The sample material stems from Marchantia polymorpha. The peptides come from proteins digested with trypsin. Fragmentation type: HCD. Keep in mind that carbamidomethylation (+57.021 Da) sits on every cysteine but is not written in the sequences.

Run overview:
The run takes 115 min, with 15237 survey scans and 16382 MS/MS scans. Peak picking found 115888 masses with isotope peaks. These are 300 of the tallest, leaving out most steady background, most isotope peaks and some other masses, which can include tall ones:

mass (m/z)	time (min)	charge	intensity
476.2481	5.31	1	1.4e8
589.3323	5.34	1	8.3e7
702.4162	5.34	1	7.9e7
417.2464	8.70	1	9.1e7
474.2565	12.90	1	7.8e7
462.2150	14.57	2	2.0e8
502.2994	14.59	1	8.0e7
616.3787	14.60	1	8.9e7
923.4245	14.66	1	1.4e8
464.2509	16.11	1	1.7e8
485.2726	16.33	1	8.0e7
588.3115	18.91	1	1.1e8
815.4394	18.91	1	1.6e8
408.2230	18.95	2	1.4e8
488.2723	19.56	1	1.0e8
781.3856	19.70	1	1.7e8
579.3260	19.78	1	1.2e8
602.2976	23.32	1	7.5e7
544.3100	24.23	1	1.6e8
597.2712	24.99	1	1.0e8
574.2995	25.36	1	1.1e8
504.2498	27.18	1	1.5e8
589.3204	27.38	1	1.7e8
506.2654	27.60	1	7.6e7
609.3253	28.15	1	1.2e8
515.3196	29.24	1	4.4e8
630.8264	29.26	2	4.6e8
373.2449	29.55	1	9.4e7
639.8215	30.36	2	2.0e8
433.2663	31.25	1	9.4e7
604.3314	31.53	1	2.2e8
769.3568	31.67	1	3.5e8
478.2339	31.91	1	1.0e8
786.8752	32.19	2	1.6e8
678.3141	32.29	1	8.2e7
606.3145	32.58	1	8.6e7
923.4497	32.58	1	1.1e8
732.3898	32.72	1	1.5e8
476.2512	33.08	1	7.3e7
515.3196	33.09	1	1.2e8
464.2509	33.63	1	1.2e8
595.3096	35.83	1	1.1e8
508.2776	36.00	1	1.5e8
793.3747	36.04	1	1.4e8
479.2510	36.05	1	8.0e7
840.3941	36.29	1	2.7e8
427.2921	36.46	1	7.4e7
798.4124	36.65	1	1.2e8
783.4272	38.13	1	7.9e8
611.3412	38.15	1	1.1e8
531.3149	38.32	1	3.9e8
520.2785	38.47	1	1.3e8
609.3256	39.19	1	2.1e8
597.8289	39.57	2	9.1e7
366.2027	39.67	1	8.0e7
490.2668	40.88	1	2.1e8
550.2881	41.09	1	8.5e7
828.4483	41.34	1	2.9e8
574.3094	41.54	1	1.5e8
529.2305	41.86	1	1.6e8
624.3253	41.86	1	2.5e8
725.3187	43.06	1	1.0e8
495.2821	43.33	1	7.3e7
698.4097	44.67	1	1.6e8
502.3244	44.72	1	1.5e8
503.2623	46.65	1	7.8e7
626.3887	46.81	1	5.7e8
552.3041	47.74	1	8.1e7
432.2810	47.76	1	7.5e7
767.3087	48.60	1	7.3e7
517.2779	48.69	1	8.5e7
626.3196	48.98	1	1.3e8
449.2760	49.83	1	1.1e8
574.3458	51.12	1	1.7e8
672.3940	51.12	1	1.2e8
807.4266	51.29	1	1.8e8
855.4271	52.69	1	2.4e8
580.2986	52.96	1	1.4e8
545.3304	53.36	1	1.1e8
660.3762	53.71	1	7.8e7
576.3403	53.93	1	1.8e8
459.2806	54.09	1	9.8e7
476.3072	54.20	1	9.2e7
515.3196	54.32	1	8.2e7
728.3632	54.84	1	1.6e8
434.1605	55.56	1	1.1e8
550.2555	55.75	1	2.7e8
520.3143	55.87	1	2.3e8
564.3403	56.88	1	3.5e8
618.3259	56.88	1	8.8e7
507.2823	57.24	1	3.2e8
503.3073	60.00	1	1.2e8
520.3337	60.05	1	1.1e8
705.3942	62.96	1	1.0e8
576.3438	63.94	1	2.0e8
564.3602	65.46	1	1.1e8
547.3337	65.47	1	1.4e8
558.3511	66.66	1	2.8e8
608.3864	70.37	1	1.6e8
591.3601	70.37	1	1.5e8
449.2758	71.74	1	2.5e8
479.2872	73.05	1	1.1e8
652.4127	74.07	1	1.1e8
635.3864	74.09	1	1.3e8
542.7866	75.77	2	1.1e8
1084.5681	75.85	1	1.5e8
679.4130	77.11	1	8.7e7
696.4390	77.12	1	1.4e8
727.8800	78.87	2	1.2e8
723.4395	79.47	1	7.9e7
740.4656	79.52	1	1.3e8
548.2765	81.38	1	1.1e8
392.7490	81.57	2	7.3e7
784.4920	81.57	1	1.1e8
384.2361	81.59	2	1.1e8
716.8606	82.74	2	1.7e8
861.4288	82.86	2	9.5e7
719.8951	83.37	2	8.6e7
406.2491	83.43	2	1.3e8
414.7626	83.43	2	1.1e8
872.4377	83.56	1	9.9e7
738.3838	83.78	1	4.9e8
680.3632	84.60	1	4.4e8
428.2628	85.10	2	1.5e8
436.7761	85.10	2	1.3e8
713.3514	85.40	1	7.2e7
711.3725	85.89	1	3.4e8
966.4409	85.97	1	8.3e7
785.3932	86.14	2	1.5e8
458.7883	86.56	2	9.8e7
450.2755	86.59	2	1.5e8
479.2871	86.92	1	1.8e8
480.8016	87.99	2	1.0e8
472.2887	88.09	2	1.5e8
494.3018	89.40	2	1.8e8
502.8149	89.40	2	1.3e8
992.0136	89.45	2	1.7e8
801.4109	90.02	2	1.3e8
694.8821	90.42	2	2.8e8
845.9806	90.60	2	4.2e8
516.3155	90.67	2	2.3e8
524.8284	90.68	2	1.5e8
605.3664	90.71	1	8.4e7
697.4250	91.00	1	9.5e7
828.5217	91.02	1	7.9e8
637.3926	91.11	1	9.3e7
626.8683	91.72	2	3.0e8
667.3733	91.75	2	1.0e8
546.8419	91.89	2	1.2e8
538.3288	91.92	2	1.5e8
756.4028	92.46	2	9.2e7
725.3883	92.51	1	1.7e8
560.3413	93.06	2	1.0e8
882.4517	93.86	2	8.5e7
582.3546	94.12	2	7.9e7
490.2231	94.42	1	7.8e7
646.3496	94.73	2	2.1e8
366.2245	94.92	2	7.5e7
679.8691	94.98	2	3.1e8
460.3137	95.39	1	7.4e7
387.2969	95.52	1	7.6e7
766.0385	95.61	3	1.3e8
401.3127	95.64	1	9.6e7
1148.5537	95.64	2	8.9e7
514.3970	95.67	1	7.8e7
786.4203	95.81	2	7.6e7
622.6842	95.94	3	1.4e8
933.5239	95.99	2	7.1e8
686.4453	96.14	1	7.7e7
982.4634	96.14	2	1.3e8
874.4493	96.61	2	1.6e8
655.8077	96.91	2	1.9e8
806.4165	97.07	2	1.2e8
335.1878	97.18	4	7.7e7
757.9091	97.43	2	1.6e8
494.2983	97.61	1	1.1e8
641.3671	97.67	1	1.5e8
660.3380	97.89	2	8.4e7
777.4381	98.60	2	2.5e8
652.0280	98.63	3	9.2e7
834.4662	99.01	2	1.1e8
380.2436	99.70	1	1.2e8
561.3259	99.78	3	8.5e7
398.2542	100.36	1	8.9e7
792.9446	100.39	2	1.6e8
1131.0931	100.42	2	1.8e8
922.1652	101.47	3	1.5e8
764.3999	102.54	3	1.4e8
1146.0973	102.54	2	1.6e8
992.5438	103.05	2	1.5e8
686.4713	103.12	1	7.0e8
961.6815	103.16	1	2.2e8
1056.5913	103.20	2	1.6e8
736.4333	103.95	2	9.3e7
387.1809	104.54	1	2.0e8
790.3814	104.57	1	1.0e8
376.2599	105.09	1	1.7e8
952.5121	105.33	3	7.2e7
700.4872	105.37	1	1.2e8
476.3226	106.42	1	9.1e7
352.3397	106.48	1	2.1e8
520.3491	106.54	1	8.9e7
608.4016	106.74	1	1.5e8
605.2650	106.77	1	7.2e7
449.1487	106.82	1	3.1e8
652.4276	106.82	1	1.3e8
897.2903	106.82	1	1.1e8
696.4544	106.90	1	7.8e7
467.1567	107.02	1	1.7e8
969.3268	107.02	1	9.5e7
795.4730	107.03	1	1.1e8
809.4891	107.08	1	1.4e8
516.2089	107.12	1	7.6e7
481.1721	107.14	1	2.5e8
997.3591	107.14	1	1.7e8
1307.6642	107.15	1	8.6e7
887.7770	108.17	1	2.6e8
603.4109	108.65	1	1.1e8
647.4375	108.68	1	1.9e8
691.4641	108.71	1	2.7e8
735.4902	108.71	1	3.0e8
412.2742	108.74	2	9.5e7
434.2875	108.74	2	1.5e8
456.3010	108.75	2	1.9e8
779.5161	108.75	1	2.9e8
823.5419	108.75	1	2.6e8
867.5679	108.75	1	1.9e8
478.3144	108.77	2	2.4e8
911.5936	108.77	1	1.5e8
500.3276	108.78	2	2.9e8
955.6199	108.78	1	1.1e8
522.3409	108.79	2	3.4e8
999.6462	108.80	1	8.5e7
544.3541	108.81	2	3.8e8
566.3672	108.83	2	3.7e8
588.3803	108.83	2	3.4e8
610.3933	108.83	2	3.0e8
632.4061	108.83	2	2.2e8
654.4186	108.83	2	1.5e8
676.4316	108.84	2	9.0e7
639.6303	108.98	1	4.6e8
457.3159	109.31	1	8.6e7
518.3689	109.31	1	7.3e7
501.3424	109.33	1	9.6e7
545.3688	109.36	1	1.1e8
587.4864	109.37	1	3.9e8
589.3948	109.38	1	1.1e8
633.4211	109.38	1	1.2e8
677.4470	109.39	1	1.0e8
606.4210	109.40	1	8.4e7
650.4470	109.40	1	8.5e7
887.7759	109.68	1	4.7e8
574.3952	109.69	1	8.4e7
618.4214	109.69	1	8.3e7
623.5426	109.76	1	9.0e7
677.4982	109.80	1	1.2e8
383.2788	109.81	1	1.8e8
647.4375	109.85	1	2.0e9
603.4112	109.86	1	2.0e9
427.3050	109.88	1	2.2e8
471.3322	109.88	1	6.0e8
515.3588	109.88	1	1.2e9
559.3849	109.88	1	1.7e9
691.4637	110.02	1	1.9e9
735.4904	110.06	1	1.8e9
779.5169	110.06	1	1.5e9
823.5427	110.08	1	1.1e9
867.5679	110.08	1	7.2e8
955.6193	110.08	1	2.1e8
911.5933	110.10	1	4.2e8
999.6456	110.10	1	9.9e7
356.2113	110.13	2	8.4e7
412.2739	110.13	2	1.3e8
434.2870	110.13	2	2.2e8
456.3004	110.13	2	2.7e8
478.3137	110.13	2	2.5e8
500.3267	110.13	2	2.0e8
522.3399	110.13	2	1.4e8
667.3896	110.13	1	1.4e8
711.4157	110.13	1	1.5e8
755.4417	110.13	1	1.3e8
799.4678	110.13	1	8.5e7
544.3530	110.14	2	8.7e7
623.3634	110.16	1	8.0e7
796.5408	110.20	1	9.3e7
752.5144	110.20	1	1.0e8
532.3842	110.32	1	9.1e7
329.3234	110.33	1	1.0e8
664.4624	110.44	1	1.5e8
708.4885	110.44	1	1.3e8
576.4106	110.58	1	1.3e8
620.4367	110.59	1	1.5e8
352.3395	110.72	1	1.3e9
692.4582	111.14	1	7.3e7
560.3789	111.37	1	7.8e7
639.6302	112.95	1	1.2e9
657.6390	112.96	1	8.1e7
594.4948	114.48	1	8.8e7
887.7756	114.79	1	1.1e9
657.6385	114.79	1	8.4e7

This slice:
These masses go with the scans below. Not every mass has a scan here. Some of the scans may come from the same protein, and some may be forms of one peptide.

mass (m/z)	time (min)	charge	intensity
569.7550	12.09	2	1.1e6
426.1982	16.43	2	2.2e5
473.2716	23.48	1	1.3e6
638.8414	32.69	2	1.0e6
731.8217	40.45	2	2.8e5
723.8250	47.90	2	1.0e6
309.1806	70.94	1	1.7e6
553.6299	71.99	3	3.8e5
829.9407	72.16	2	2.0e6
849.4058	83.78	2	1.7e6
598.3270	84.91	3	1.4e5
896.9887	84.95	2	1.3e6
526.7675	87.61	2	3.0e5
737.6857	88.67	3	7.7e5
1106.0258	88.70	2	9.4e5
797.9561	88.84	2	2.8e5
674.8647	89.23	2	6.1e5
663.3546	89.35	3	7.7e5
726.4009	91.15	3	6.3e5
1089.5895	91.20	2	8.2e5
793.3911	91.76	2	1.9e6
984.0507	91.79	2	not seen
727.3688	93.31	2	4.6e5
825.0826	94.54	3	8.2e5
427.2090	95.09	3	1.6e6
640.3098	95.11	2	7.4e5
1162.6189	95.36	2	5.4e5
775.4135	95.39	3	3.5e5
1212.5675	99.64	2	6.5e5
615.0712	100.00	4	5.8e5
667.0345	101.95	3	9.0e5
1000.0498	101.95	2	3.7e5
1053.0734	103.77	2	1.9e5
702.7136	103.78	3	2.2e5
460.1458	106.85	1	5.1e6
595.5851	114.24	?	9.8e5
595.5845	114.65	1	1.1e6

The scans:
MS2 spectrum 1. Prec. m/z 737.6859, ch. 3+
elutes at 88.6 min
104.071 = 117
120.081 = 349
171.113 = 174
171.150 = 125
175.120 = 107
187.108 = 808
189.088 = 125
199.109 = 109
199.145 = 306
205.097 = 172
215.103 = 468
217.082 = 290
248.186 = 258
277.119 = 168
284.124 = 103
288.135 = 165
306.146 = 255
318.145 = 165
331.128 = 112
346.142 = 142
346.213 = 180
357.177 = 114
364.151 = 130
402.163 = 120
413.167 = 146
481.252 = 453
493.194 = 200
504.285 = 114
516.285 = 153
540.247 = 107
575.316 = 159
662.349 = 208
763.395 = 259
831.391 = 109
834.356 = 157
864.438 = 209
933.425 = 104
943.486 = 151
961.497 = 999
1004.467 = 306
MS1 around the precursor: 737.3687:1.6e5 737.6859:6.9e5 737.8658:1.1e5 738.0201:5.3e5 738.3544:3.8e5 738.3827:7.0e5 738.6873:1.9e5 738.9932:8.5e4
Labelled peaks: 120.081: imm. F | 171.113: int PT-CO | 175.120: y(1) | 187.108: a(2) | 189.088: int TS | 199.109: int PT | 205.097: int FG | 215.103: b(2) | 217.082: int SE | 277.119: int EF | 284.124: b(3)-H2O | 288.135: int FGT-H2O | 306.146: int FGT | 331.128: int SEN | 346.142: int SEF-H2O | 364.151: int SEF | 402.163: int SENA | 413.167: b(4)-H2O | 481.252: y(9)^2 | 575.316: y(5) | 662.349: y(6) | 763.395: y(7) | 831.391: b(8)-H2O | 864.438: y(8) | 943.486: y(9)-H2O | 961.497: y(9)
ID: DVSEFGTISENAPTTSAELSR
Chance of being right: 90%

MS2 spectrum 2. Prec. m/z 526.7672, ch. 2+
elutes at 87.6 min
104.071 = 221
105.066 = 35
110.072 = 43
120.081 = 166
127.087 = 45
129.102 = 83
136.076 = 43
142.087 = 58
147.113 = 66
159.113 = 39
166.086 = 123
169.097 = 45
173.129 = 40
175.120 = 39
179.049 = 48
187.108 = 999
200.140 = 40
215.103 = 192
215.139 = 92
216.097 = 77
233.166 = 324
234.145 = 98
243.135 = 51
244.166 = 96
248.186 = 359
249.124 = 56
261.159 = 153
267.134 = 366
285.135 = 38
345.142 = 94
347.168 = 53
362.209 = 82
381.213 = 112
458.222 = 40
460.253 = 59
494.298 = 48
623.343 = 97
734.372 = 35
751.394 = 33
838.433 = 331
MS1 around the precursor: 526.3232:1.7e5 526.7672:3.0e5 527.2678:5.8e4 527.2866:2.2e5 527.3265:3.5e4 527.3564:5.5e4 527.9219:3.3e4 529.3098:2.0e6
Labelled peaks: 120.081: imm. F | 129.102: y(1)-H2O | 147.113: y(1) | 187.108: a(2) | 215.103: b(2) | 215.139: int EL-CO | 216.097: int SQ | 233.166: int LF-CO | 234.145: y(2) | 243.135: int EL | 261.159: int LF | 345.142: int SQE | 381.213: y(3) | 458.222: int SQEL | 460.253: y(8)-H2O^2 | 494.298: y(4) | 623.343: y(5) | 734.372: y(6)-NH3 | 751.394: y(6) | 838.433: y(7)
ID: DVSQELFSK
Chance of being right: 99%

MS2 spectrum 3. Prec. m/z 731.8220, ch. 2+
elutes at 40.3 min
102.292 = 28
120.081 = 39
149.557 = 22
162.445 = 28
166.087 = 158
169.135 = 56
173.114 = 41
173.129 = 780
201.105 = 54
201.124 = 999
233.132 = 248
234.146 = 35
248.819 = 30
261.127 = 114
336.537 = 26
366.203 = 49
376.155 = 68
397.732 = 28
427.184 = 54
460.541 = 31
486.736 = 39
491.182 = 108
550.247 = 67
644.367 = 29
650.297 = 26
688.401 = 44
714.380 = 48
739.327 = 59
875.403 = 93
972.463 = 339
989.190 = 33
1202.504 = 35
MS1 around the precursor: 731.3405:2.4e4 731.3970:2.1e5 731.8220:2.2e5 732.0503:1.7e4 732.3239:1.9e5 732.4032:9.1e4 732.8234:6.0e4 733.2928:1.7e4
Labelled peaks: 233.132: a(2) | 234.146: y(2) | 261.127: b(2) | 376.155: b(3) | 427.184: b(4)-CH4SO | 486.736: y(10)^2 | 491.182: b(4) | 550.247: y(6) | 875.403: y(9) | 972.463: y(10) | 1202.504: y(12)
ID: M[Oxidation]LDDPPLDGGSDSK
Chance of being right: 90%

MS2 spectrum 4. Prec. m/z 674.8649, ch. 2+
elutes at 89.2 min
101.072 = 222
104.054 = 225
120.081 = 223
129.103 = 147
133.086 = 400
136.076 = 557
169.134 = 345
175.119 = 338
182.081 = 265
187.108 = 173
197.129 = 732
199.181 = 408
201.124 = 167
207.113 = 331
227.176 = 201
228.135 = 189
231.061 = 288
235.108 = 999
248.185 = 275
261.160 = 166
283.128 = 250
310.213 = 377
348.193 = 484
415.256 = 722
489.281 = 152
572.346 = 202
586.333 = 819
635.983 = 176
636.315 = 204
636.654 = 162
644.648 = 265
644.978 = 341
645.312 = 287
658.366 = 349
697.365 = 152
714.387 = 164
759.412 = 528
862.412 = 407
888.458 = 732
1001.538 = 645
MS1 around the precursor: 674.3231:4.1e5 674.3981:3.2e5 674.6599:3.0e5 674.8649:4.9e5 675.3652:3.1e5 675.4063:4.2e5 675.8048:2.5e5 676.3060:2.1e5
Labelled peaks: 101.072: imm. Q | 136.076: imm. Y | 175.119: y(1) | 207.113: a(2) | 235.108: b(2) | 348.193: b(3) | 658.366: y(6) | 759.412: y(7) | 888.458: y(8) | 1001.538: y(9)
ID: YAIIETGGQQLR
Chance of being right: 99%

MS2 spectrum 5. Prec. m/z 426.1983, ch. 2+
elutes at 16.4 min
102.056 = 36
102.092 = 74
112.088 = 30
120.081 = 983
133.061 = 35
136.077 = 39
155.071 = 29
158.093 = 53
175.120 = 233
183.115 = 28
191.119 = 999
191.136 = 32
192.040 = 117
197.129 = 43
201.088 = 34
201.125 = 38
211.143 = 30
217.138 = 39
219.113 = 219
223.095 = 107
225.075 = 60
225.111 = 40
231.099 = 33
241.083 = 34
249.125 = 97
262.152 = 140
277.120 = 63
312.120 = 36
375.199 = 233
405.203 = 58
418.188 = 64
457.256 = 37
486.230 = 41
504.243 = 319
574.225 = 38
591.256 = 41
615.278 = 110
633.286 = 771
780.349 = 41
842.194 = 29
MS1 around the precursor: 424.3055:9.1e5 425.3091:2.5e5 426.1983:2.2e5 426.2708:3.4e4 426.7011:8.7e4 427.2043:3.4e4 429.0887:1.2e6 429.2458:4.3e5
Labelled peaks: 102.056: imm. E | 112.088: imm. R-NH3 | 120.081: imm. F | 158.093: y(1)-NH3 | 175.120: y(1) | 191.119: a(2) | 201.088: int EA | 219.113: b(2) | 249.125: int FE-CO | 277.120: int FE | 375.199: y(3) | 486.230: y(4)-H2O | 504.243: y(4) | 615.278: y(5)-H2O | 633.286: y(5) | 780.349: y(6)
ID: AFEEAER
Chance of being right: 99%

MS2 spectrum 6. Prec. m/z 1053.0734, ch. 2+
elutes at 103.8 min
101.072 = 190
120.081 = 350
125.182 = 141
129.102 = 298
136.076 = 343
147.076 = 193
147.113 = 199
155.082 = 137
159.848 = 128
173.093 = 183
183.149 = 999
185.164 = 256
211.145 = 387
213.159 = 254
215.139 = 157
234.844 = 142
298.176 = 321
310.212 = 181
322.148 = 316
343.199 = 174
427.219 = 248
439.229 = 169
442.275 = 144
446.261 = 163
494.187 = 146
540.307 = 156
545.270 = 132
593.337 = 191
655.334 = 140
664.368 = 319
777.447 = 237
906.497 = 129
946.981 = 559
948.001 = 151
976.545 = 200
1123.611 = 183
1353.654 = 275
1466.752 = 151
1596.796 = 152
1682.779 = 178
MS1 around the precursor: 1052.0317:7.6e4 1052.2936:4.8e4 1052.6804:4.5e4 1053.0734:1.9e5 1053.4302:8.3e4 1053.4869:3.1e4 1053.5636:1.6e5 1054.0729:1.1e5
Labelled peaks: 101.072: imm. Q | 120.081: imm. F | 129.102: y(1)-H2O | 147.113: y(1) | 185.164: a(2) | 213.159: b(2) | 298.176: int PIS | 310.212: b(3) | 427.219: int PISE | 446.261: y(4) | 664.368: y(6) | 777.447: y(7) | 946.981: y(17)^2 | 976.545: y(9) | 1123.611: y(10) | 1353.654: y(12) | 1466.752: y(13)
ID: LVPISELDDFAQLAFEGIK
Chance of being right: 90%

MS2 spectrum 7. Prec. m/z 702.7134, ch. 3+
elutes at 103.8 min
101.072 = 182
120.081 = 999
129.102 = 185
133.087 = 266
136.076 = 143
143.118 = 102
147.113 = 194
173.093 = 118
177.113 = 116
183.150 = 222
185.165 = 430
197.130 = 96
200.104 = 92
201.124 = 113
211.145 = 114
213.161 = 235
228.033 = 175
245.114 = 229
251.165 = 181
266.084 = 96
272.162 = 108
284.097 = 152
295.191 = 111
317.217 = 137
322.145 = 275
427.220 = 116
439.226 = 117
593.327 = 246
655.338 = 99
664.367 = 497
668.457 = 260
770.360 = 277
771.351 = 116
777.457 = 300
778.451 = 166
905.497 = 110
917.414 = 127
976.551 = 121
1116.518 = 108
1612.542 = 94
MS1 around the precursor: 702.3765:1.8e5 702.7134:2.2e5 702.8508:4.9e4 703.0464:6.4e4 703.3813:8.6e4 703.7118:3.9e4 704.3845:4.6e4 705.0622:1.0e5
Labelled peaks: 101.072: imm. Q | 120.081: imm. F | 129.102: y(1)-H2O | 147.113: y(1) | 183.150: int PI-CO | 185.165: a(2) | 197.130: int VP | 200.104: int AQ | 201.124: int IS | 211.145: int PI | 213.161: b(2) | 317.217: y(3) | 427.220: int PISE | 593.327: y(5) | 664.367: y(6) | 777.457: y(7) | 905.497: y(8) | 976.551: y(9)
ID: LVPISELDDFAQLAFEGIK isolated at M+1
Chance of being right: 90%

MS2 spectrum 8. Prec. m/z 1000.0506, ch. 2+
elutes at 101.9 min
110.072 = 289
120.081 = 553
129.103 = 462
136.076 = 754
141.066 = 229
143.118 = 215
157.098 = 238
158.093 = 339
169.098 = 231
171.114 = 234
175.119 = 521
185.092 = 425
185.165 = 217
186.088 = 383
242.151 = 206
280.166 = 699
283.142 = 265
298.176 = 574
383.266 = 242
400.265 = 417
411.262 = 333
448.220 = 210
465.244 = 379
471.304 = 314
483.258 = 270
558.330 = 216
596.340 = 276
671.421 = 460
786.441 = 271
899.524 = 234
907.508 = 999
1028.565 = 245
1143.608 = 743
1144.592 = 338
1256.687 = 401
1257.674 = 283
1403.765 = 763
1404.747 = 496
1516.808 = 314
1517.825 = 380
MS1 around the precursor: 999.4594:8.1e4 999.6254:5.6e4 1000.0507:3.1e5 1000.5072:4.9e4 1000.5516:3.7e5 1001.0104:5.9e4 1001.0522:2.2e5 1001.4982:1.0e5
Labelled peaks: 120.081: imm. F | 157.098: int PS-CO | 158.093: a(2) | 169.098: int AP | 175.119: y(1) | 185.092: int PS | 186.088: b(2) | 280.166: int PSI-H2O | 283.142: b(3) | 298.176: int PSI | 400.265: y(3) | 411.262: int PSII | 465.244: b(5)-H2O | 471.304: y(4) | 483.258: b(5) | 558.330: int PSIIF | 596.340: b(6) | 671.421: y(6) | 786.441: y(7) | 899.524: y(8) | 907.508: y(16)^2 | 1028.565: y(9) | 1143.608: y(10) | 1256.687: y(11) | 1403.765: y(12) | 1516.808: y(13)
ID: NAPSIIFIDEIDSIAPKR
Chance of being right: 99%

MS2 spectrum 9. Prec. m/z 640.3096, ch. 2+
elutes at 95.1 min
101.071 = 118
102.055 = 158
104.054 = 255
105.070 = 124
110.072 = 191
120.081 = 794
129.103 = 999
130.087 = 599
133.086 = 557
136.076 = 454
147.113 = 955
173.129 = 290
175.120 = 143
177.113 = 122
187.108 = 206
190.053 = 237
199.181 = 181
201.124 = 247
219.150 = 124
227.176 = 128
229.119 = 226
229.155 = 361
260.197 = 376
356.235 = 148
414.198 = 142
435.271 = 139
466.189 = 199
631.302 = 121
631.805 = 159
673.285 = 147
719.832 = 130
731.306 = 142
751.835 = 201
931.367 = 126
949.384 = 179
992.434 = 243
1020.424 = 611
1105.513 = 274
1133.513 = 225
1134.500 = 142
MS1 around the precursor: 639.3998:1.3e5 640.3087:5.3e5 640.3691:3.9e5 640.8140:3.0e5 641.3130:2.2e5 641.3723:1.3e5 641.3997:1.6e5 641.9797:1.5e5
Labelled peaks: 102.055: imm. E | 104.054: imm. M | 129.103: y(1)-H2O | 130.087: y(1)-NH3 | 147.113: y(1) | 260.197: y(2) | 466.189: b(9)-H2O^2 | 631.302: precursor-H2O^2 | 631.805: precursor-NH3^2 | 731.306: b(7) | 931.367: b(9)-H2O | 949.384: b(9) | 992.434: a(10) | 1020.424: b(10) | 1105.513: a(11) | 1133.513: b(11)
ID: AMREEGGMSAIK
Chance of being right: 90%

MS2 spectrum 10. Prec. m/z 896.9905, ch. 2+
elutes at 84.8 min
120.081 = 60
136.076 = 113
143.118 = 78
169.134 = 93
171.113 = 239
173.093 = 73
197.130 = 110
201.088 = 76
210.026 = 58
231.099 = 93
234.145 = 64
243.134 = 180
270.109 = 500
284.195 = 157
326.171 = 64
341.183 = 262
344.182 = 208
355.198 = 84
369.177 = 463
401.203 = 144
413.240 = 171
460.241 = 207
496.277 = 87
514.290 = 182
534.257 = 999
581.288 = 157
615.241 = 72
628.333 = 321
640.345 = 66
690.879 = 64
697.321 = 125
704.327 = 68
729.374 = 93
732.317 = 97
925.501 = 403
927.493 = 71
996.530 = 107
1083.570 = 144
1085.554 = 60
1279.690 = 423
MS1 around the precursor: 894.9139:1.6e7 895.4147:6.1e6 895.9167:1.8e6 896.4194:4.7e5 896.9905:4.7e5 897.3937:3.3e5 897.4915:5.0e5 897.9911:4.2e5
Labelled peaks: 143.118: a(2) | 171.113: b(2) | 234.145: y(2) | 284.195: b(3) | 326.171: int IET-H2O | 344.182: int IET | 355.198: int PVSA | 413.240: b(4) | 460.241: y(4) | 496.277: b(5)-H2O | 514.290: b(5) | 628.333: y(6) | 640.345: y(13)^2 | 690.879: y(14)^2 | 729.374: y(7) | 925.501: y(9) | 996.530: y(10) | 1083.570: y(11) | 1279.690: y(13)
ID: AVIETPVSAPVTPAPESK
Chance of being right: 99%

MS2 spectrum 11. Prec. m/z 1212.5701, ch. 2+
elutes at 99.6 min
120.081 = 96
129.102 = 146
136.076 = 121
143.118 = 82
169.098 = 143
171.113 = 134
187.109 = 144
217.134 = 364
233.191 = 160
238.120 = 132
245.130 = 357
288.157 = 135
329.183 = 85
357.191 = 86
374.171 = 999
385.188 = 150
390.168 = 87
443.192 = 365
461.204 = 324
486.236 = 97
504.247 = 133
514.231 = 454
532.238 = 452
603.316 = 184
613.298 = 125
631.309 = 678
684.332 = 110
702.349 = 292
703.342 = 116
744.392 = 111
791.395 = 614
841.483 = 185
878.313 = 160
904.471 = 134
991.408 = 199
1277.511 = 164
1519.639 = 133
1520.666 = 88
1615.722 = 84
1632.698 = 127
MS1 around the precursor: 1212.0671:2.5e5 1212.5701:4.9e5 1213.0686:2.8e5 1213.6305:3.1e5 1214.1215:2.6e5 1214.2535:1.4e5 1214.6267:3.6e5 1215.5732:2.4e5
Labelled peaks: 120.081: imm. F | 791.395: y(8) | 878.313: b(8) | 904.471: y(9) | 991.408: b(9) | 1277.511: b(12) | 1519.639: b(14) | 1615.722: b(15)-NH3 | 1632.698: b(15)
ID: SGQEAEM[Oxidation]ELSQALEIPFESAVAA isolated at M+1
Chance of being right: 60%
Competing matches: something unlisted (prob. 40%)

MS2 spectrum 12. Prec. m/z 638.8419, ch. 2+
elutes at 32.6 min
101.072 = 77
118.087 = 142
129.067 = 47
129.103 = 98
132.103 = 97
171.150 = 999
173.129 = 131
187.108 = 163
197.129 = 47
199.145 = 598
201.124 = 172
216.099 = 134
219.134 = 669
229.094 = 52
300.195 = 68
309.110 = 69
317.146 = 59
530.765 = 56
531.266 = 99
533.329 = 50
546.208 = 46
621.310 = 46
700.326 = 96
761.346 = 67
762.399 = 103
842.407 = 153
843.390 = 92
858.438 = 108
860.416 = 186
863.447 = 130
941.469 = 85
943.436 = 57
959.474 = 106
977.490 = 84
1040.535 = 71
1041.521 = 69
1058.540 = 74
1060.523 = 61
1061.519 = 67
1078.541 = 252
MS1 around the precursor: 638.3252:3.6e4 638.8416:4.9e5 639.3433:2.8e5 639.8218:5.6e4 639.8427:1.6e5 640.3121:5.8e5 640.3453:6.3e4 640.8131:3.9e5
Labelled peaks: 118.087: y(1) | 171.150: a(2) | 187.108: int SV | 199.145: b(2) | 201.124: y(2)-H2O | 216.099: int TN | 219.134: y(2) | 300.195: b(3) | 317.146: int TNT | 530.765: y(10)-H2O^2 | 531.266: y(10)-NH3^2 | 533.329: y(5) | 762.399: y(7) | 863.447: y(8) | 941.469: b(9)-H2O | 959.474: b(9) | 977.490: y(9) | 1040.535: b(10)-H2O | 1041.521: b(10)-NH3 | 1058.540: b(10) | 1060.523: y(10)-H2O | 1061.519: y(10)-NH3 | 1078.541: y(10)
ID: VVTNTNDKSVTV
Chance of being right: 99%

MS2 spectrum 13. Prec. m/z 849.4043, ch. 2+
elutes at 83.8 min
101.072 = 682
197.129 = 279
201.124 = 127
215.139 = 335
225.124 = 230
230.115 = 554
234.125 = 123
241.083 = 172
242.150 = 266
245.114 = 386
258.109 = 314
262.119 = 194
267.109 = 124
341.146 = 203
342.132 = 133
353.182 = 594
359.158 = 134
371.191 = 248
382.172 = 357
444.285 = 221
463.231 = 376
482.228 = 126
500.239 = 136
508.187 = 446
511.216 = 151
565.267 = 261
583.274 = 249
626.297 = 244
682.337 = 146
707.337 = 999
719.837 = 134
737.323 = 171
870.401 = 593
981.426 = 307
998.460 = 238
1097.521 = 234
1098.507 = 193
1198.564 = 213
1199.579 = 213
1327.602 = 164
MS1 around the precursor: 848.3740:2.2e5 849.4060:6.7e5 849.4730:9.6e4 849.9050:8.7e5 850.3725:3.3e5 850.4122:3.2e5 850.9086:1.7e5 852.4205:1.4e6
Labelled peaks: 101.072: imm. Q | 197.129: int PV | 201.124: int TV | 215.139: a(2) | 225.124: b(2)-H2O | 230.115: int QE-CO | 242.150: int LQ | 245.114: y(2) | 258.109: int QE | 267.109: int EH | 341.146: int QET-H2O | 353.182: b(3)-H2O | 359.158: int QET | 371.191: b(3) | 382.172: y(3) | 463.231: int PVEH | 482.228: b(4)-H2O | 500.239: b(4) | 511.216: y(4) | 583.274: b(5)-H2O | 682.337: b(6)-H2O | 707.337: y(6) | 870.401: y(7) | 981.426: y(8)-NH3 | 998.460: y(8) | 1097.521: y(9)
ID: ELQETVQYPVEHPE
Chance of being right: 99%

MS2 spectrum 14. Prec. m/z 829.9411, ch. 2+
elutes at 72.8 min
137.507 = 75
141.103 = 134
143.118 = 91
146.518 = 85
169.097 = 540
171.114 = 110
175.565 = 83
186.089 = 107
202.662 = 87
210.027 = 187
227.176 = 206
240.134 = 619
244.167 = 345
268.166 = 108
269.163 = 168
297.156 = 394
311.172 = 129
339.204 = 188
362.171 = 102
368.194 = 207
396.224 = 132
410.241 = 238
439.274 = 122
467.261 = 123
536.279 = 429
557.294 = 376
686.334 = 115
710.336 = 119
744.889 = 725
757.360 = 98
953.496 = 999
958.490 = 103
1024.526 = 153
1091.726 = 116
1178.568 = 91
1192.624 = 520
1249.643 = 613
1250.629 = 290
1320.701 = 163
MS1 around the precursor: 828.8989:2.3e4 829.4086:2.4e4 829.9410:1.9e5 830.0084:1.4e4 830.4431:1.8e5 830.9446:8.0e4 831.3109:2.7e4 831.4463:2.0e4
Labelled peaks: 141.103: int AP-CO | 143.118: a(2) | 169.097: int AP | 171.114: b(2) | 240.134: int APA | 244.167: y(2) | 268.166: b(3) | 297.156: int PAAG | 311.172: int APAA | 339.204: b(4) | 410.241: b(5) | 467.261: b(6) | 557.294: y(5) | 686.334: y(6) | 744.889: y(16)^2 | 953.496: y(9) | 1024.526: y(10) | 1192.624: y(12) | 1249.643: y(13)
ID: VAPAAGPAAPVAEPSEPK
Chance of being right: 99%

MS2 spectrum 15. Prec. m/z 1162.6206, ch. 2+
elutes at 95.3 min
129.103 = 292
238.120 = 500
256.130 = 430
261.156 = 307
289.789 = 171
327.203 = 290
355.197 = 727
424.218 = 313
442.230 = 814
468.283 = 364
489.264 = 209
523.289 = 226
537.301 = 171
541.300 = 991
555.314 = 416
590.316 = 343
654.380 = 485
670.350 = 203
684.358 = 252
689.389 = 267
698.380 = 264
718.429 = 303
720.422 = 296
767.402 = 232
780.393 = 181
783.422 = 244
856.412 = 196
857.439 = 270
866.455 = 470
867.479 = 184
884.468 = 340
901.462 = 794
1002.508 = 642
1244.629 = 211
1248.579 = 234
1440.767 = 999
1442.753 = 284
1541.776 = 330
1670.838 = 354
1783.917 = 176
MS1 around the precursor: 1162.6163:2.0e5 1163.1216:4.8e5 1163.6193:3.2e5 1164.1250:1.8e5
Labelled peaks: 129.103: y(1)-H2O | 238.120: int PSA-H2O | 256.130: int PSA | 261.156: y(2) | 355.197: int PSAV | 424.218: b(5)-H2O | 442.230: b(5) | 468.283: int PSAVI | 489.264: y(4) | 523.289: b(6)-H2O | 541.300: b(6) | 590.316: y(5) | 654.380: b(7) | 689.389: y(6) | 783.422: b(8) | 866.455: b(9)-H2O | 884.468: b(9) | 901.462: y(8) | 1002.508: y(9) | 1244.629: y(11) | 1440.767: y(13) | 1541.776: y(14) | 1670.838: y(15) | 1783.917: y(16)
ID: VSPSAVIETPVEITPDVTEVNK
Chance of being right: 99%

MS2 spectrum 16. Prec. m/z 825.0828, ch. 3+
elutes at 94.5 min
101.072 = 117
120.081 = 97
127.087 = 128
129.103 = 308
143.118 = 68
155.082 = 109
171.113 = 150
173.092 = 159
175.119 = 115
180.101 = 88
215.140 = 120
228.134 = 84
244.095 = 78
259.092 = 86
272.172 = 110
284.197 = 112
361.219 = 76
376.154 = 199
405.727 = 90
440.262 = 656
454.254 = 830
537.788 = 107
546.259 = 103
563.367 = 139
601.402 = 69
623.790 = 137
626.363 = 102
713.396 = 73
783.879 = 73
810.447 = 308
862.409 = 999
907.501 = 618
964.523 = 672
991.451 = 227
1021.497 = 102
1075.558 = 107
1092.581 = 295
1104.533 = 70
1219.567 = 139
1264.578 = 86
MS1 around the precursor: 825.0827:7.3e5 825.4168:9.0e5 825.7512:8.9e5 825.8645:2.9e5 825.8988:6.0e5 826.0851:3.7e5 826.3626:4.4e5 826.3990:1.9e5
Labelled peaks: 101.072: imm. Q | 120.081: imm. F | 127.087: int GP-CO | 155.082: int GP | 175.119: y(1) | 228.134: int VQ | 244.095: int EN | 272.172: y(2) | 405.727: y(8)^2 | 440.262: y(4) | 454.254: y(9)^2 | 537.788: y(11)-H2O^2 | 546.259: b(11)-NH3^2 | 626.363: y(6) | 713.396: y(7) | 783.879: b(16)^2 | 810.447: y(8) | 907.501: y(9) | 964.523: y(10) | 1021.497: b(10) | 1075.558: y(11)-NH3 | 1092.581: y(11) | 1264.578: b(13)-H2O
ID: KVSFAENSSASSSVQGPPSSVPAPR
Chance of being right: 90%

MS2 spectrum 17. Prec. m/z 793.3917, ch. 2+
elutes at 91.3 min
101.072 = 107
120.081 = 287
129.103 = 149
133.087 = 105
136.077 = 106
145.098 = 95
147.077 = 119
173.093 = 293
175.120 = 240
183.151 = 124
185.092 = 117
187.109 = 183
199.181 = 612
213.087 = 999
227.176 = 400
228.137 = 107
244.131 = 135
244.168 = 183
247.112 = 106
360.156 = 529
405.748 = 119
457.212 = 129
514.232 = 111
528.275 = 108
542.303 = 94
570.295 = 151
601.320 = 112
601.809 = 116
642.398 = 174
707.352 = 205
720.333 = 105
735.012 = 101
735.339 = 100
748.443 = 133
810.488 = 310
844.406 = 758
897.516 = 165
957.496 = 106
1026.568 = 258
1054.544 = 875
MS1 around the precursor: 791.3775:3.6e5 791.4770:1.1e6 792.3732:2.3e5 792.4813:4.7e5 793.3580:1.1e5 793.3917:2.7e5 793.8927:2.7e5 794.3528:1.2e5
Labelled peaks: 120.081: imm. F | 129.103: y(1)-H2O | 145.098: a(2) | 173.093: b(2) | 244.168: y(2) | 360.156: int PDF | 457.212: int PDFP | 514.232: b(5)-H2O | 570.295: int PDFPL | 601.320: y(11)^2 | 707.352: y(13)^2 | 844.406: y(8) | 957.496: y(9) | 1054.544: y(10)
ID: ATPDFPLPGTESEPK
Chance of being right: 90%

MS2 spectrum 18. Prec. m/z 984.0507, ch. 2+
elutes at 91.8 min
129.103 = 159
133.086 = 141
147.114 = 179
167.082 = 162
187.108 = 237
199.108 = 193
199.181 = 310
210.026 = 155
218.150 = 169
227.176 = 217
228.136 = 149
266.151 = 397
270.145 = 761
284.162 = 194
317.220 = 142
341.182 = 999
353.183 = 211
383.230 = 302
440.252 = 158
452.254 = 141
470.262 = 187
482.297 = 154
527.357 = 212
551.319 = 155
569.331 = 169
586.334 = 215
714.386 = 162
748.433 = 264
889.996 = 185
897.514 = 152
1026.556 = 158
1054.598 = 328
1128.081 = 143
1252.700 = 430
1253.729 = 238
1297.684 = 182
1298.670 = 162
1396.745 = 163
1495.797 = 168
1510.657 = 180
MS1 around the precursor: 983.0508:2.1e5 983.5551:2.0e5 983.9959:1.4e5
Labelled peaks: 129.103: y(1)-H2O | 147.114: y(1) | 187.108: b(2) | 218.150: y(2) | 266.151: b(3)-H2O | 284.162: b(3) | 317.220: y(3) | 353.183: b(4)-H2O | 383.230: int PSVV | 452.254: b(5)-H2O | 470.262: b(5) | 482.297: int PSVVV | 527.357: y(5) | 551.319: b(6)-H2O | 569.331: b(6) | 748.433: y(14)^2 | 889.996: y(17)^2 | 1054.598: y(10) | 1297.684: y(12) | 1396.745: y(13)
ID: VSPSVVVENPVETTPIVAK isolated at M+2
Chance of being right: 99%

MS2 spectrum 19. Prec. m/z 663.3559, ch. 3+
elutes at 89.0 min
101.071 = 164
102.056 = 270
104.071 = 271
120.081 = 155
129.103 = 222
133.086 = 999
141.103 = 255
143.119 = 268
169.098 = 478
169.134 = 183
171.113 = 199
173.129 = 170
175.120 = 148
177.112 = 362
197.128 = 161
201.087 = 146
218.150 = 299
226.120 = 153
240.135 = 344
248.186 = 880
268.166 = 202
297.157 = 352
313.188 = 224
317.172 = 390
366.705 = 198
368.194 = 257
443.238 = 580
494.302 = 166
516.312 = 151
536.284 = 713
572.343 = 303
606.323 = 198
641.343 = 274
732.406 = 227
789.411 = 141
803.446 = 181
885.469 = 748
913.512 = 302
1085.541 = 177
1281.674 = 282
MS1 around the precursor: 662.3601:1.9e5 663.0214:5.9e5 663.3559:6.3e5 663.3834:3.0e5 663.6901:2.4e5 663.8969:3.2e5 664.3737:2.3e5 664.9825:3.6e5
Labelled peaks: 102.056: imm. E | 129.103: y(1)-H2O | 143.119: a(2) | 171.113: b(2) | 218.150: y(2) | 226.120: int AGP | 240.135: int APA | 268.166: b(3) | 297.157: int PAAG | 443.238: y(8)^2 | 572.343: y(5) | 606.323: y(19)^3 | 641.343: y(12)^2 | 789.411: y(16)^2 | 803.446: b(10) | 885.469: y(8) | 1085.541: y(10) | 1281.674: y(12)
ID: VAPAAGPAAPVAEPSEPKEAK isolated at M+1
Chance of being right: 90%

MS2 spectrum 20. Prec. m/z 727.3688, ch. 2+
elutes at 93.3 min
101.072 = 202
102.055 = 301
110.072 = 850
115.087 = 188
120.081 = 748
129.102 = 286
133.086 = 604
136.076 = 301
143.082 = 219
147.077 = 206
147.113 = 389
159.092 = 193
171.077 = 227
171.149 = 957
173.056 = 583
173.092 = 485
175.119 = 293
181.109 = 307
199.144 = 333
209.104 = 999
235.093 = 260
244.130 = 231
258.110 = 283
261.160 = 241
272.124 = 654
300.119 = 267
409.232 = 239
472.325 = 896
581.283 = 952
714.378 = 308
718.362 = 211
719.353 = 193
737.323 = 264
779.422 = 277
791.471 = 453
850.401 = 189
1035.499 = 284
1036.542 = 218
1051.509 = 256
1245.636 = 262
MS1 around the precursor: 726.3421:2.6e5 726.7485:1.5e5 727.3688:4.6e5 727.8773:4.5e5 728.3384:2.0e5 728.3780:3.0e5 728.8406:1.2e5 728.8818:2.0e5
Labelled peaks: 101.072: imm. Q | 102.055: imm. E | 110.072: imm. H | 129.102: y(1)-H2O | 147.113: y(1) | 181.109: a(2) | 209.104: b(2) | 718.362: precursor-H2O^2 | 737.323: b(7) | 850.401: b(8) | 1245.636: y(11)
ID: HAEEQAAIETNIK
Chance of being right: 90%

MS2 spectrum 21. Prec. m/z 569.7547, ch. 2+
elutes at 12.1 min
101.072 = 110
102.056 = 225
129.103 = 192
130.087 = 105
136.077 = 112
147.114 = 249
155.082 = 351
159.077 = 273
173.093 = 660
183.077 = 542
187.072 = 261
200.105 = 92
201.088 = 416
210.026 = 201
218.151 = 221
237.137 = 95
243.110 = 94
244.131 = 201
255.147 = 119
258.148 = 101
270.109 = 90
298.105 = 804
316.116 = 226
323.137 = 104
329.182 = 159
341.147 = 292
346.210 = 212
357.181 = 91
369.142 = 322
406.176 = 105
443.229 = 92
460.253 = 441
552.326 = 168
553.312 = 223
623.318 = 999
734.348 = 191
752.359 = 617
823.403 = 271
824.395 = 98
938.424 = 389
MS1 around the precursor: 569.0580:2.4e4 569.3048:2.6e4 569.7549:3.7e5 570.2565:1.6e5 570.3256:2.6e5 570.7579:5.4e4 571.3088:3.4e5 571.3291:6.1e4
Labelled peaks: 101.072: imm. Q | 102.056: a(1) | 129.103: y(1)-H2O | 130.087: y(1)-NH3 | 136.077: imm. Y | 147.114: y(1) | 159.077: int AD-CO | 173.093: a(2) | 183.077: b(2)-H2O | 187.072: int AD | 200.105: int QA | 201.088: b(2) | 218.151: y(2) | 243.110: int NQ | 298.105: b(3)-H2O | 316.116: b(3) | 329.182: y(3)-NH3 | 346.210: y(3) | 369.142: b(4)-H2O | 406.176: int YNQ | 443.229: y(4)-NH3 | 460.253: y(4) | 623.318: y(5) | 734.348: y(6)-H2O | 752.359: y(6) | 823.403: y(7) | 938.424: y(8)
ID: EADAEYNQAK
Chance of being right: 99%

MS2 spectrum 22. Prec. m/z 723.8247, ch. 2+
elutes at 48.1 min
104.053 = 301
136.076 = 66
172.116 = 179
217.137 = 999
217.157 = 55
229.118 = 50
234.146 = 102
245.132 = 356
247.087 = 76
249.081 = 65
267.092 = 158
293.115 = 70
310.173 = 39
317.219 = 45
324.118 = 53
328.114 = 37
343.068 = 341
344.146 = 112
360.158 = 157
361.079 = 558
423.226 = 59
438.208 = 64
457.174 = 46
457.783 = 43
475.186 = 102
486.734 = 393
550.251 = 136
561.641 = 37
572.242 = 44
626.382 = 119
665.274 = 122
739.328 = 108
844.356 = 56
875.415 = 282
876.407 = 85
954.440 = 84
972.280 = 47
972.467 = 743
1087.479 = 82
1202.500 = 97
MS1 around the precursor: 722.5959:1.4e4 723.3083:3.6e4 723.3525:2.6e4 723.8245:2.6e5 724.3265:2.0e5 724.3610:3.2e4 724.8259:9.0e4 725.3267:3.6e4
Compared with scan 3, the neutral mass is about 15.99 Da lighter. Shared peaks include scan 3's y(2), y(6), y(9), y(10), y(10)^2 and y(12). Shifted by that mass: that scan's b(2) to 245.132, b(3) to 360.158, b(4) to 475.186.
Labelled peaks: 104.053: imm. M | 217.137: a(2) | 229.118: int LD | 234.146: y(2) | 245.132: b(2) | 328.114: int DDP | 344.146: int LDD | 360.158: b(3) | 423.226: int DPPL | 438.208: y(9)^2 | 457.174: b(4)-H2O | 475.186: b(4) | 486.734: y(10)^2 | 550.251: y(6) | 572.242: b(5) | 665.274: y(7) | 875.415: y(9) | 954.440: b(9) | 972.467: y(10) | 1087.479: y(11) | 1202.500: y(12)
ID: MLDDPPLDGGSDSK
Chance of being right: 99%

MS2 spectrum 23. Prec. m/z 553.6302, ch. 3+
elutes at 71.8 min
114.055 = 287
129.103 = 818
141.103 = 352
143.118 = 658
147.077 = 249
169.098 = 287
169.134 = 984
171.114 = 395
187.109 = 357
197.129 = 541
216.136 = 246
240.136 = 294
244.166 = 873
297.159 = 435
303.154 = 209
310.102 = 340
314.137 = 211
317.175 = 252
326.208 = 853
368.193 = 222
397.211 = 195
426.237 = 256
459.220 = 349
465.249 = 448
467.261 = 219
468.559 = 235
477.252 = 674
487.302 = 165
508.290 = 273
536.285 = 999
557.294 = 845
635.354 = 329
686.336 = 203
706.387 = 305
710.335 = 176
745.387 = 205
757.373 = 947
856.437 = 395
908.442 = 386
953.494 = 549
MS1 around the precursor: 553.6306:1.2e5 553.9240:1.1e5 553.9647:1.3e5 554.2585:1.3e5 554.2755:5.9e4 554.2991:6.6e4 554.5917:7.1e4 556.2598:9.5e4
Same neutral mass as scan 14, at another charge. Recurring here: that scan's b(2), b(6), y(2), y(5), y(6) and y(9).
Labelled peaks: 129.103: y(1)-H2O | 143.118: a(2) | 171.114: b(2) | 187.109: y(3)^2 | 240.136: int APA | 244.166: y(2) | 314.137: int EPS | 397.211: int PVAE | 465.249: int PAAGPA | 467.261: b(6) | 477.252: y(9)^2 | 557.294: y(5) | 635.354: b(8) | 686.336: y(6) | 706.387: b(9) | 757.373: y(7) | 856.437: y(8) | 953.494: y(9)
ID: VAPAAGPAAPVAEPSEPK
Chance of being right: 99%

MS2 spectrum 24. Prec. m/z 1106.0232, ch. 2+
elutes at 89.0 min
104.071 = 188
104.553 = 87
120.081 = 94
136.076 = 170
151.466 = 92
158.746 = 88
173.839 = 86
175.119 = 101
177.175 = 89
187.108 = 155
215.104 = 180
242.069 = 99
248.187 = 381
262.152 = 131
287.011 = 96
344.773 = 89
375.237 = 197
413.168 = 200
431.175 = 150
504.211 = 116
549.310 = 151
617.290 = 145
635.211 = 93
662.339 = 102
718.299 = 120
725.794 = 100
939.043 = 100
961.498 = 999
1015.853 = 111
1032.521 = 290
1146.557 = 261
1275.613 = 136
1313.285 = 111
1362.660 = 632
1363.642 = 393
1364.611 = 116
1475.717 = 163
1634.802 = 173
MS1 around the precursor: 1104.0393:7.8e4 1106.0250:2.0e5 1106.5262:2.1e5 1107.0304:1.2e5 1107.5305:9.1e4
Same neutral mass as scan 1, at another charge and at about the same time. The peaks in common include scan 1's b(2), y(1), y(6) and y(9).
Labelled peaks: 120.081: imm. F | 175.119: y(1) | 187.108: a(2) | 215.104: b(2) | 262.152: y(2) | 375.237: y(3) | 413.168: b(4)-H2O | 431.175: b(4) | 662.339: y(6) | 718.299: b(7)-H2O | 961.498: y(9) | 1032.521: y(10) | 1146.557: y(11) | 1275.613: y(12) | 1362.660: y(13) | 1475.717: y(14)
ID: DVSEFGTISENAPTTSAELSR
Chance of being right: 99%

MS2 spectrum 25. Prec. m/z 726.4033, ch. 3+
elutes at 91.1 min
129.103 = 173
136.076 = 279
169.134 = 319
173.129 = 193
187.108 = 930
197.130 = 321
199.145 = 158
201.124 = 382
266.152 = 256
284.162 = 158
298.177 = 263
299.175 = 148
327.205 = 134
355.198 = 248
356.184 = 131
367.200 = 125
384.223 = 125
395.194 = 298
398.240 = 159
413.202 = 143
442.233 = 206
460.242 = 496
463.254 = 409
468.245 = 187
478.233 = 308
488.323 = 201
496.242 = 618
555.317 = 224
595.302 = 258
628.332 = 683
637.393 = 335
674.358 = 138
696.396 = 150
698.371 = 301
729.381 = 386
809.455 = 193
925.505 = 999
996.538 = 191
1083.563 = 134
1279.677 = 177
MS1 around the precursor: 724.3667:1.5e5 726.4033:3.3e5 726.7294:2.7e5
Relative to scan 10, the neutral mass is about 384.22 Da heavier. Shared peaks include scan 10's y(4), y(6), y(7), y(9), y(10) and y(11).
Labelled peaks: 129.103: y(1)-H2O | 169.134: int PV-CO | 173.129: a(2) | 187.108: int VS | 197.130: int PV | 201.124: b(2) | 266.152: int PAP | 284.162: int PVS | 298.177: b(3) | 355.198: int PSAV | 356.184: y(7)-H2O^2 | 367.200: b(4)-H2O | 395.194: int PAPE | 442.233: y(4)-H2O | 460.242: y(4) | 463.254: y(9)^2 | 555.317: b(6) | 628.332: y(6) | 729.381: y(7) | 925.505: y(9) | 996.538: y(10) | 1083.563: y(11)
ID: ISPSAVIETPVSAPVTPAPESK
Chance of being right: 90%

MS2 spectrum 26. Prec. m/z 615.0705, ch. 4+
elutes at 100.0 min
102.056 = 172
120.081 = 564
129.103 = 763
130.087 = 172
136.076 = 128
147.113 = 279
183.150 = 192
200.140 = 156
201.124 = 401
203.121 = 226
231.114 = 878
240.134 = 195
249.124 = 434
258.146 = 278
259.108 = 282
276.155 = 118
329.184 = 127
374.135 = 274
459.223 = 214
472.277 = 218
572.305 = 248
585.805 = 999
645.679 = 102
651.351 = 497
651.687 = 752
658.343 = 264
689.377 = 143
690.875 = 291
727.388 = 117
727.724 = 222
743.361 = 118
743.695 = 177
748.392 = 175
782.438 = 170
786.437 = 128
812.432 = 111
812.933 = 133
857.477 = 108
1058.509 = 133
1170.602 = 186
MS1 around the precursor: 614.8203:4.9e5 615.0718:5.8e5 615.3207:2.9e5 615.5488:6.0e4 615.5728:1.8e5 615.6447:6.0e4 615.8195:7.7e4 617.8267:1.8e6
Labelled peaks: 102.056: a(1) | 120.081: imm. F | 129.103: y(1)-H2O | 130.087: y(1)-NH3 | 147.113: y(1) | 200.140: int AK | 201.124: int SL | 249.124: a(2) | 258.146: y(2)-H2O | 259.108: b(2)-H2O | 276.155: y(2) | 329.184: int EAK | 374.135: b(3)-H2O | 472.277: y(4) | 585.805: y(11)^2 | 651.351: y(19)^3 | 651.687: y(19)^3 13C | 658.343: y(6) | 690.875: y(13)^2 | 727.388: y(21)^3 | 727.724: y(21)^3 13C | 748.392: y(14)^2 | 786.437: y(7) | 812.432: y(15)^2 | 812.933: y(15)^2 13C | 857.477: y(8) | 1058.509: b(10)-H2O | 1170.602: y(11)
ID: EFDIGSLAKDPLPSEAKGEPVEK isolated at M+1
Chance of being right: 99%

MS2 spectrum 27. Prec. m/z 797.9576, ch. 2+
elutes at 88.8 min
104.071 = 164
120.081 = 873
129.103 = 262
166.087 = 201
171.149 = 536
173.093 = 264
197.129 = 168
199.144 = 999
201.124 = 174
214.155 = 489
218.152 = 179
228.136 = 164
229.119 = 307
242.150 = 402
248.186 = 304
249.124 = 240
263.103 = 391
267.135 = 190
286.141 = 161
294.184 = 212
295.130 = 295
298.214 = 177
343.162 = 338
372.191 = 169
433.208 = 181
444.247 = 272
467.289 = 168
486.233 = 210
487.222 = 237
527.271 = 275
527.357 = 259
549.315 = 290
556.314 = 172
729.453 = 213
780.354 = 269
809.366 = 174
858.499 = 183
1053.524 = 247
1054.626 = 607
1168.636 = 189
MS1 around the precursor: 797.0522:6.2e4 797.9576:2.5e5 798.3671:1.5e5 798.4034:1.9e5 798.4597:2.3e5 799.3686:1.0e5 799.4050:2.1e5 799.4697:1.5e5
Labelled peaks: 129.103: y(1)-H2O | 171.149: a(2) | 199.144: b(2) | 201.124: y(2)-NH3 | 218.152: y(2) | 298.214: b(3) | 343.162: int VEN | 527.357: y(5) | 729.453: y(7) | 858.499: y(8) | 1054.626: y(10)
ID: VVVENPVETTPIVAK
Chance of being right: 99%

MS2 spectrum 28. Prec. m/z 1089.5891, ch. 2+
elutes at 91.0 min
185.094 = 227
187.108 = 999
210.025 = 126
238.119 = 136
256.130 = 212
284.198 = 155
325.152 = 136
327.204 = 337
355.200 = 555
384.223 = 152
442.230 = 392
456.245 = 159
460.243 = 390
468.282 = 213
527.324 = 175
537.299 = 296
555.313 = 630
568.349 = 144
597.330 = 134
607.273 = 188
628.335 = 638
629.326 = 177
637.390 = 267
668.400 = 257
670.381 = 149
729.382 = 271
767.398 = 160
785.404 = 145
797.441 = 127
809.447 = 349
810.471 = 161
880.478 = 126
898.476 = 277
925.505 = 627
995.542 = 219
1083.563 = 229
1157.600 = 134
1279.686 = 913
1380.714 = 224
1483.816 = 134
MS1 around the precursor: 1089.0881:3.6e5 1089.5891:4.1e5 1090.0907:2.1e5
Labelled peaks: 185.094: int SP | 187.108: int VS | 238.119: int PSA-H2O | 256.130: int PSA | 284.198: int AVI | 355.200: int PSAV | 442.230: y(4)-H2O | 456.245: b(5) | 460.243: y(4) | 468.282: int PSAVI | 537.299: b(6)-H2O | 555.313: b(6) | 628.335: y(6) | 668.400: b(7) | 729.382: y(7) | 797.441: b(8) | 880.478: b(9)-H2O | 898.476: b(9) | 925.505: y(9) | 995.542: b(10) | 1083.563: y(11) | 1279.686: y(13) | 1380.714: y(14)
ID: ISPSAVIETPVSAPVTPAPESK isolated at M+1
Chance of being right: 99%

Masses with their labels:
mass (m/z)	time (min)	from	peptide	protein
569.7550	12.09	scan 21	EADAEYNQAK	Uncharacterized protein (A0AAF6B6J3)
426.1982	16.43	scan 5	AFEEAER	Uncharacterized protein (A0A176WJS4)
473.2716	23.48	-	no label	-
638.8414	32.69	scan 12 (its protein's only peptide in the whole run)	VVTNTNDKSVTV	Small ribosomal subunit protein uS17c (A0A176W5W3) (rests on one peptide)
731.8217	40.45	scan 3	M[Oxidation]LDDPPLDGGSDSK	Uncharacterized protein (A0AAF6B6J3)
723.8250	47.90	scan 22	MLDDPPLDGGSDSK	Uncharacterized protein (A0AAF6B6J3)
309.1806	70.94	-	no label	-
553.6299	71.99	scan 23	VAPAAGPAAPVAEPSEPK	Uncharacterized protein (A0A176WJS4)
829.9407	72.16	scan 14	VAPAAGPAAPVAEPSEPK	Uncharacterized protein (A0A176WJS4)
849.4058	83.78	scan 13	ELQETVQYPVEHPE	Uncharacterized protein (A0A176WJS4)
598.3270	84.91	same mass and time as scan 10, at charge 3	AVIETPVSAPVTPAPESK	C2H2-type domain-containing protein (A0A176WS62)
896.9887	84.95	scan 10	AVIETPVSAPVTPAPESK	C2H2-type domain-containing protein (A0A176WS62)
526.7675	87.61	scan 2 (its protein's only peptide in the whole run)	DVSQELFSK	MSP domain-containing protein (A0A176WLE5) (rests on one peptide)
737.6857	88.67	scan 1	DVSEFGTISENAPTTSAELSR	Uncharacterized protein (A0AAF6B6J3)
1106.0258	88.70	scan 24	DVSEFGTISENAPTTSAELSR	Uncharacterized protein (A0AAF6B6J3)
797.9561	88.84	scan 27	VVVENPVETTPIVAK	C2H2-type domain-containing protein (A0A176WS62)
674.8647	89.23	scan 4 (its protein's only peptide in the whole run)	YAIIETGGQQLR	rpl21 (rests on one peptide)
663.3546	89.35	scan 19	VAPAAGPAAPVAEPSEPKEAK isolated at M+1	Uncharacterized protein (A0A176WJS4)
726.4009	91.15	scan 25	ISPSAVIETPVSAPVTPAPESK	C2H2-type domain-containing protein (A0A176WS62)
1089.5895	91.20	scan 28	ISPSAVIETPVSAPVTPAPESK isolated at M+1	C2H2-type domain-containing protein (A0A176WS62)
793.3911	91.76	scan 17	ATPDFPLPGTESEPK	Uncharacterized protein (A0AAF6B6J3)
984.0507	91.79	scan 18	VSPSVVVENPVETTPIVAK isolated at M+2	C2H2-type domain-containing protein (A0A176WS62)
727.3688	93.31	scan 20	HAEEQAAIETNIK	Uncharacterized protein (A0AAF6B6J3)
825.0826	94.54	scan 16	KVSFAENSSASSSVQGPPSSVPAPR	Uncharacterized protein (A0AAF6B6J3)
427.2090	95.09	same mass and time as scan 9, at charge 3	AMREEGGMSAIK	Glutamine synthetase (A0A176VCM0)
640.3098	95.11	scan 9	AMREEGGMSAIK	Glutamine synthetase (A0A176VCM0)
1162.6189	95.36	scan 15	VSPSAVIETPVEITPDVTEVNK	C2H2-type domain-containing protein (A0A176WS62)
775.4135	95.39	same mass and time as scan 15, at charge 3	VSPSAVIETPVEITPDVTEVNK	C2H2-type domain-containing protein (A0A176WS62)
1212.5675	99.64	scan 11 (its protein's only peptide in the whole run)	SGQEAEM[Oxidation]ELSQALEIPFESAVAA isolated at M+1 (uncertain)	Small ribosomal subunit protein uS17c (A0A176W5W3), if the peptide is right (rests on one peptide)
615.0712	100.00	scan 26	EFDIGSLAKDPLPSEAKGEPVEK isolated at M+1	C2H2-type domain-containing protein (A0A176WS62)
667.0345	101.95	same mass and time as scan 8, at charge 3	NAPSIIFIDEIDSIAPKR	Uncharacterized protein (A0A176WJS4)
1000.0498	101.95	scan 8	NAPSIIFIDEIDSIAPKR	Uncharacterized protein (A0A176WJS4)
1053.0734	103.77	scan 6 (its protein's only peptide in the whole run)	LVPISELDDFAQLAFEGIK	Activating signal cointegrator 1 complex subunit 3 (A0A176WBF2) (rests on one peptide)
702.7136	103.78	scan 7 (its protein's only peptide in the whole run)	LVPISELDDFAQLAFEGIK isolated at M+1	Activating signal cointegrator 1 complex subunit 3 (A0A176WBF2) (rests on one peptide)
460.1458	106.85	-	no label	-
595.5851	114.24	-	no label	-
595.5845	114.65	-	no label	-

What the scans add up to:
- Scans 1, 3, 16, 17, 20, 21, 22 and 24: 6 peptides of Uncharacterized protein (Mp_4g05140, A0AAF6B6J3). These scans cover residues 406-415, 774-788, 1202-1214, 1309-1329, 1349-1362 and 1381-1405 of its 1420 residues.
- Scans 5, 8, 13, 14, 19 and 23: 5 peptides of Uncharacterized protein (AXG93_1200s1510, A0A176WJS4). These scans cover residues 2-22, 301-325 and 500-513 of its 817 residues.
- Scans 10, 15, 18, 25, 26, 27 and 28: 6 peptides of C2H2-type domain-containing protein (AXG93_93s1050, A0A176WS62). These scans cover residues 341-363, 379-400, 540-561 and 902-920 of its 1338 residues.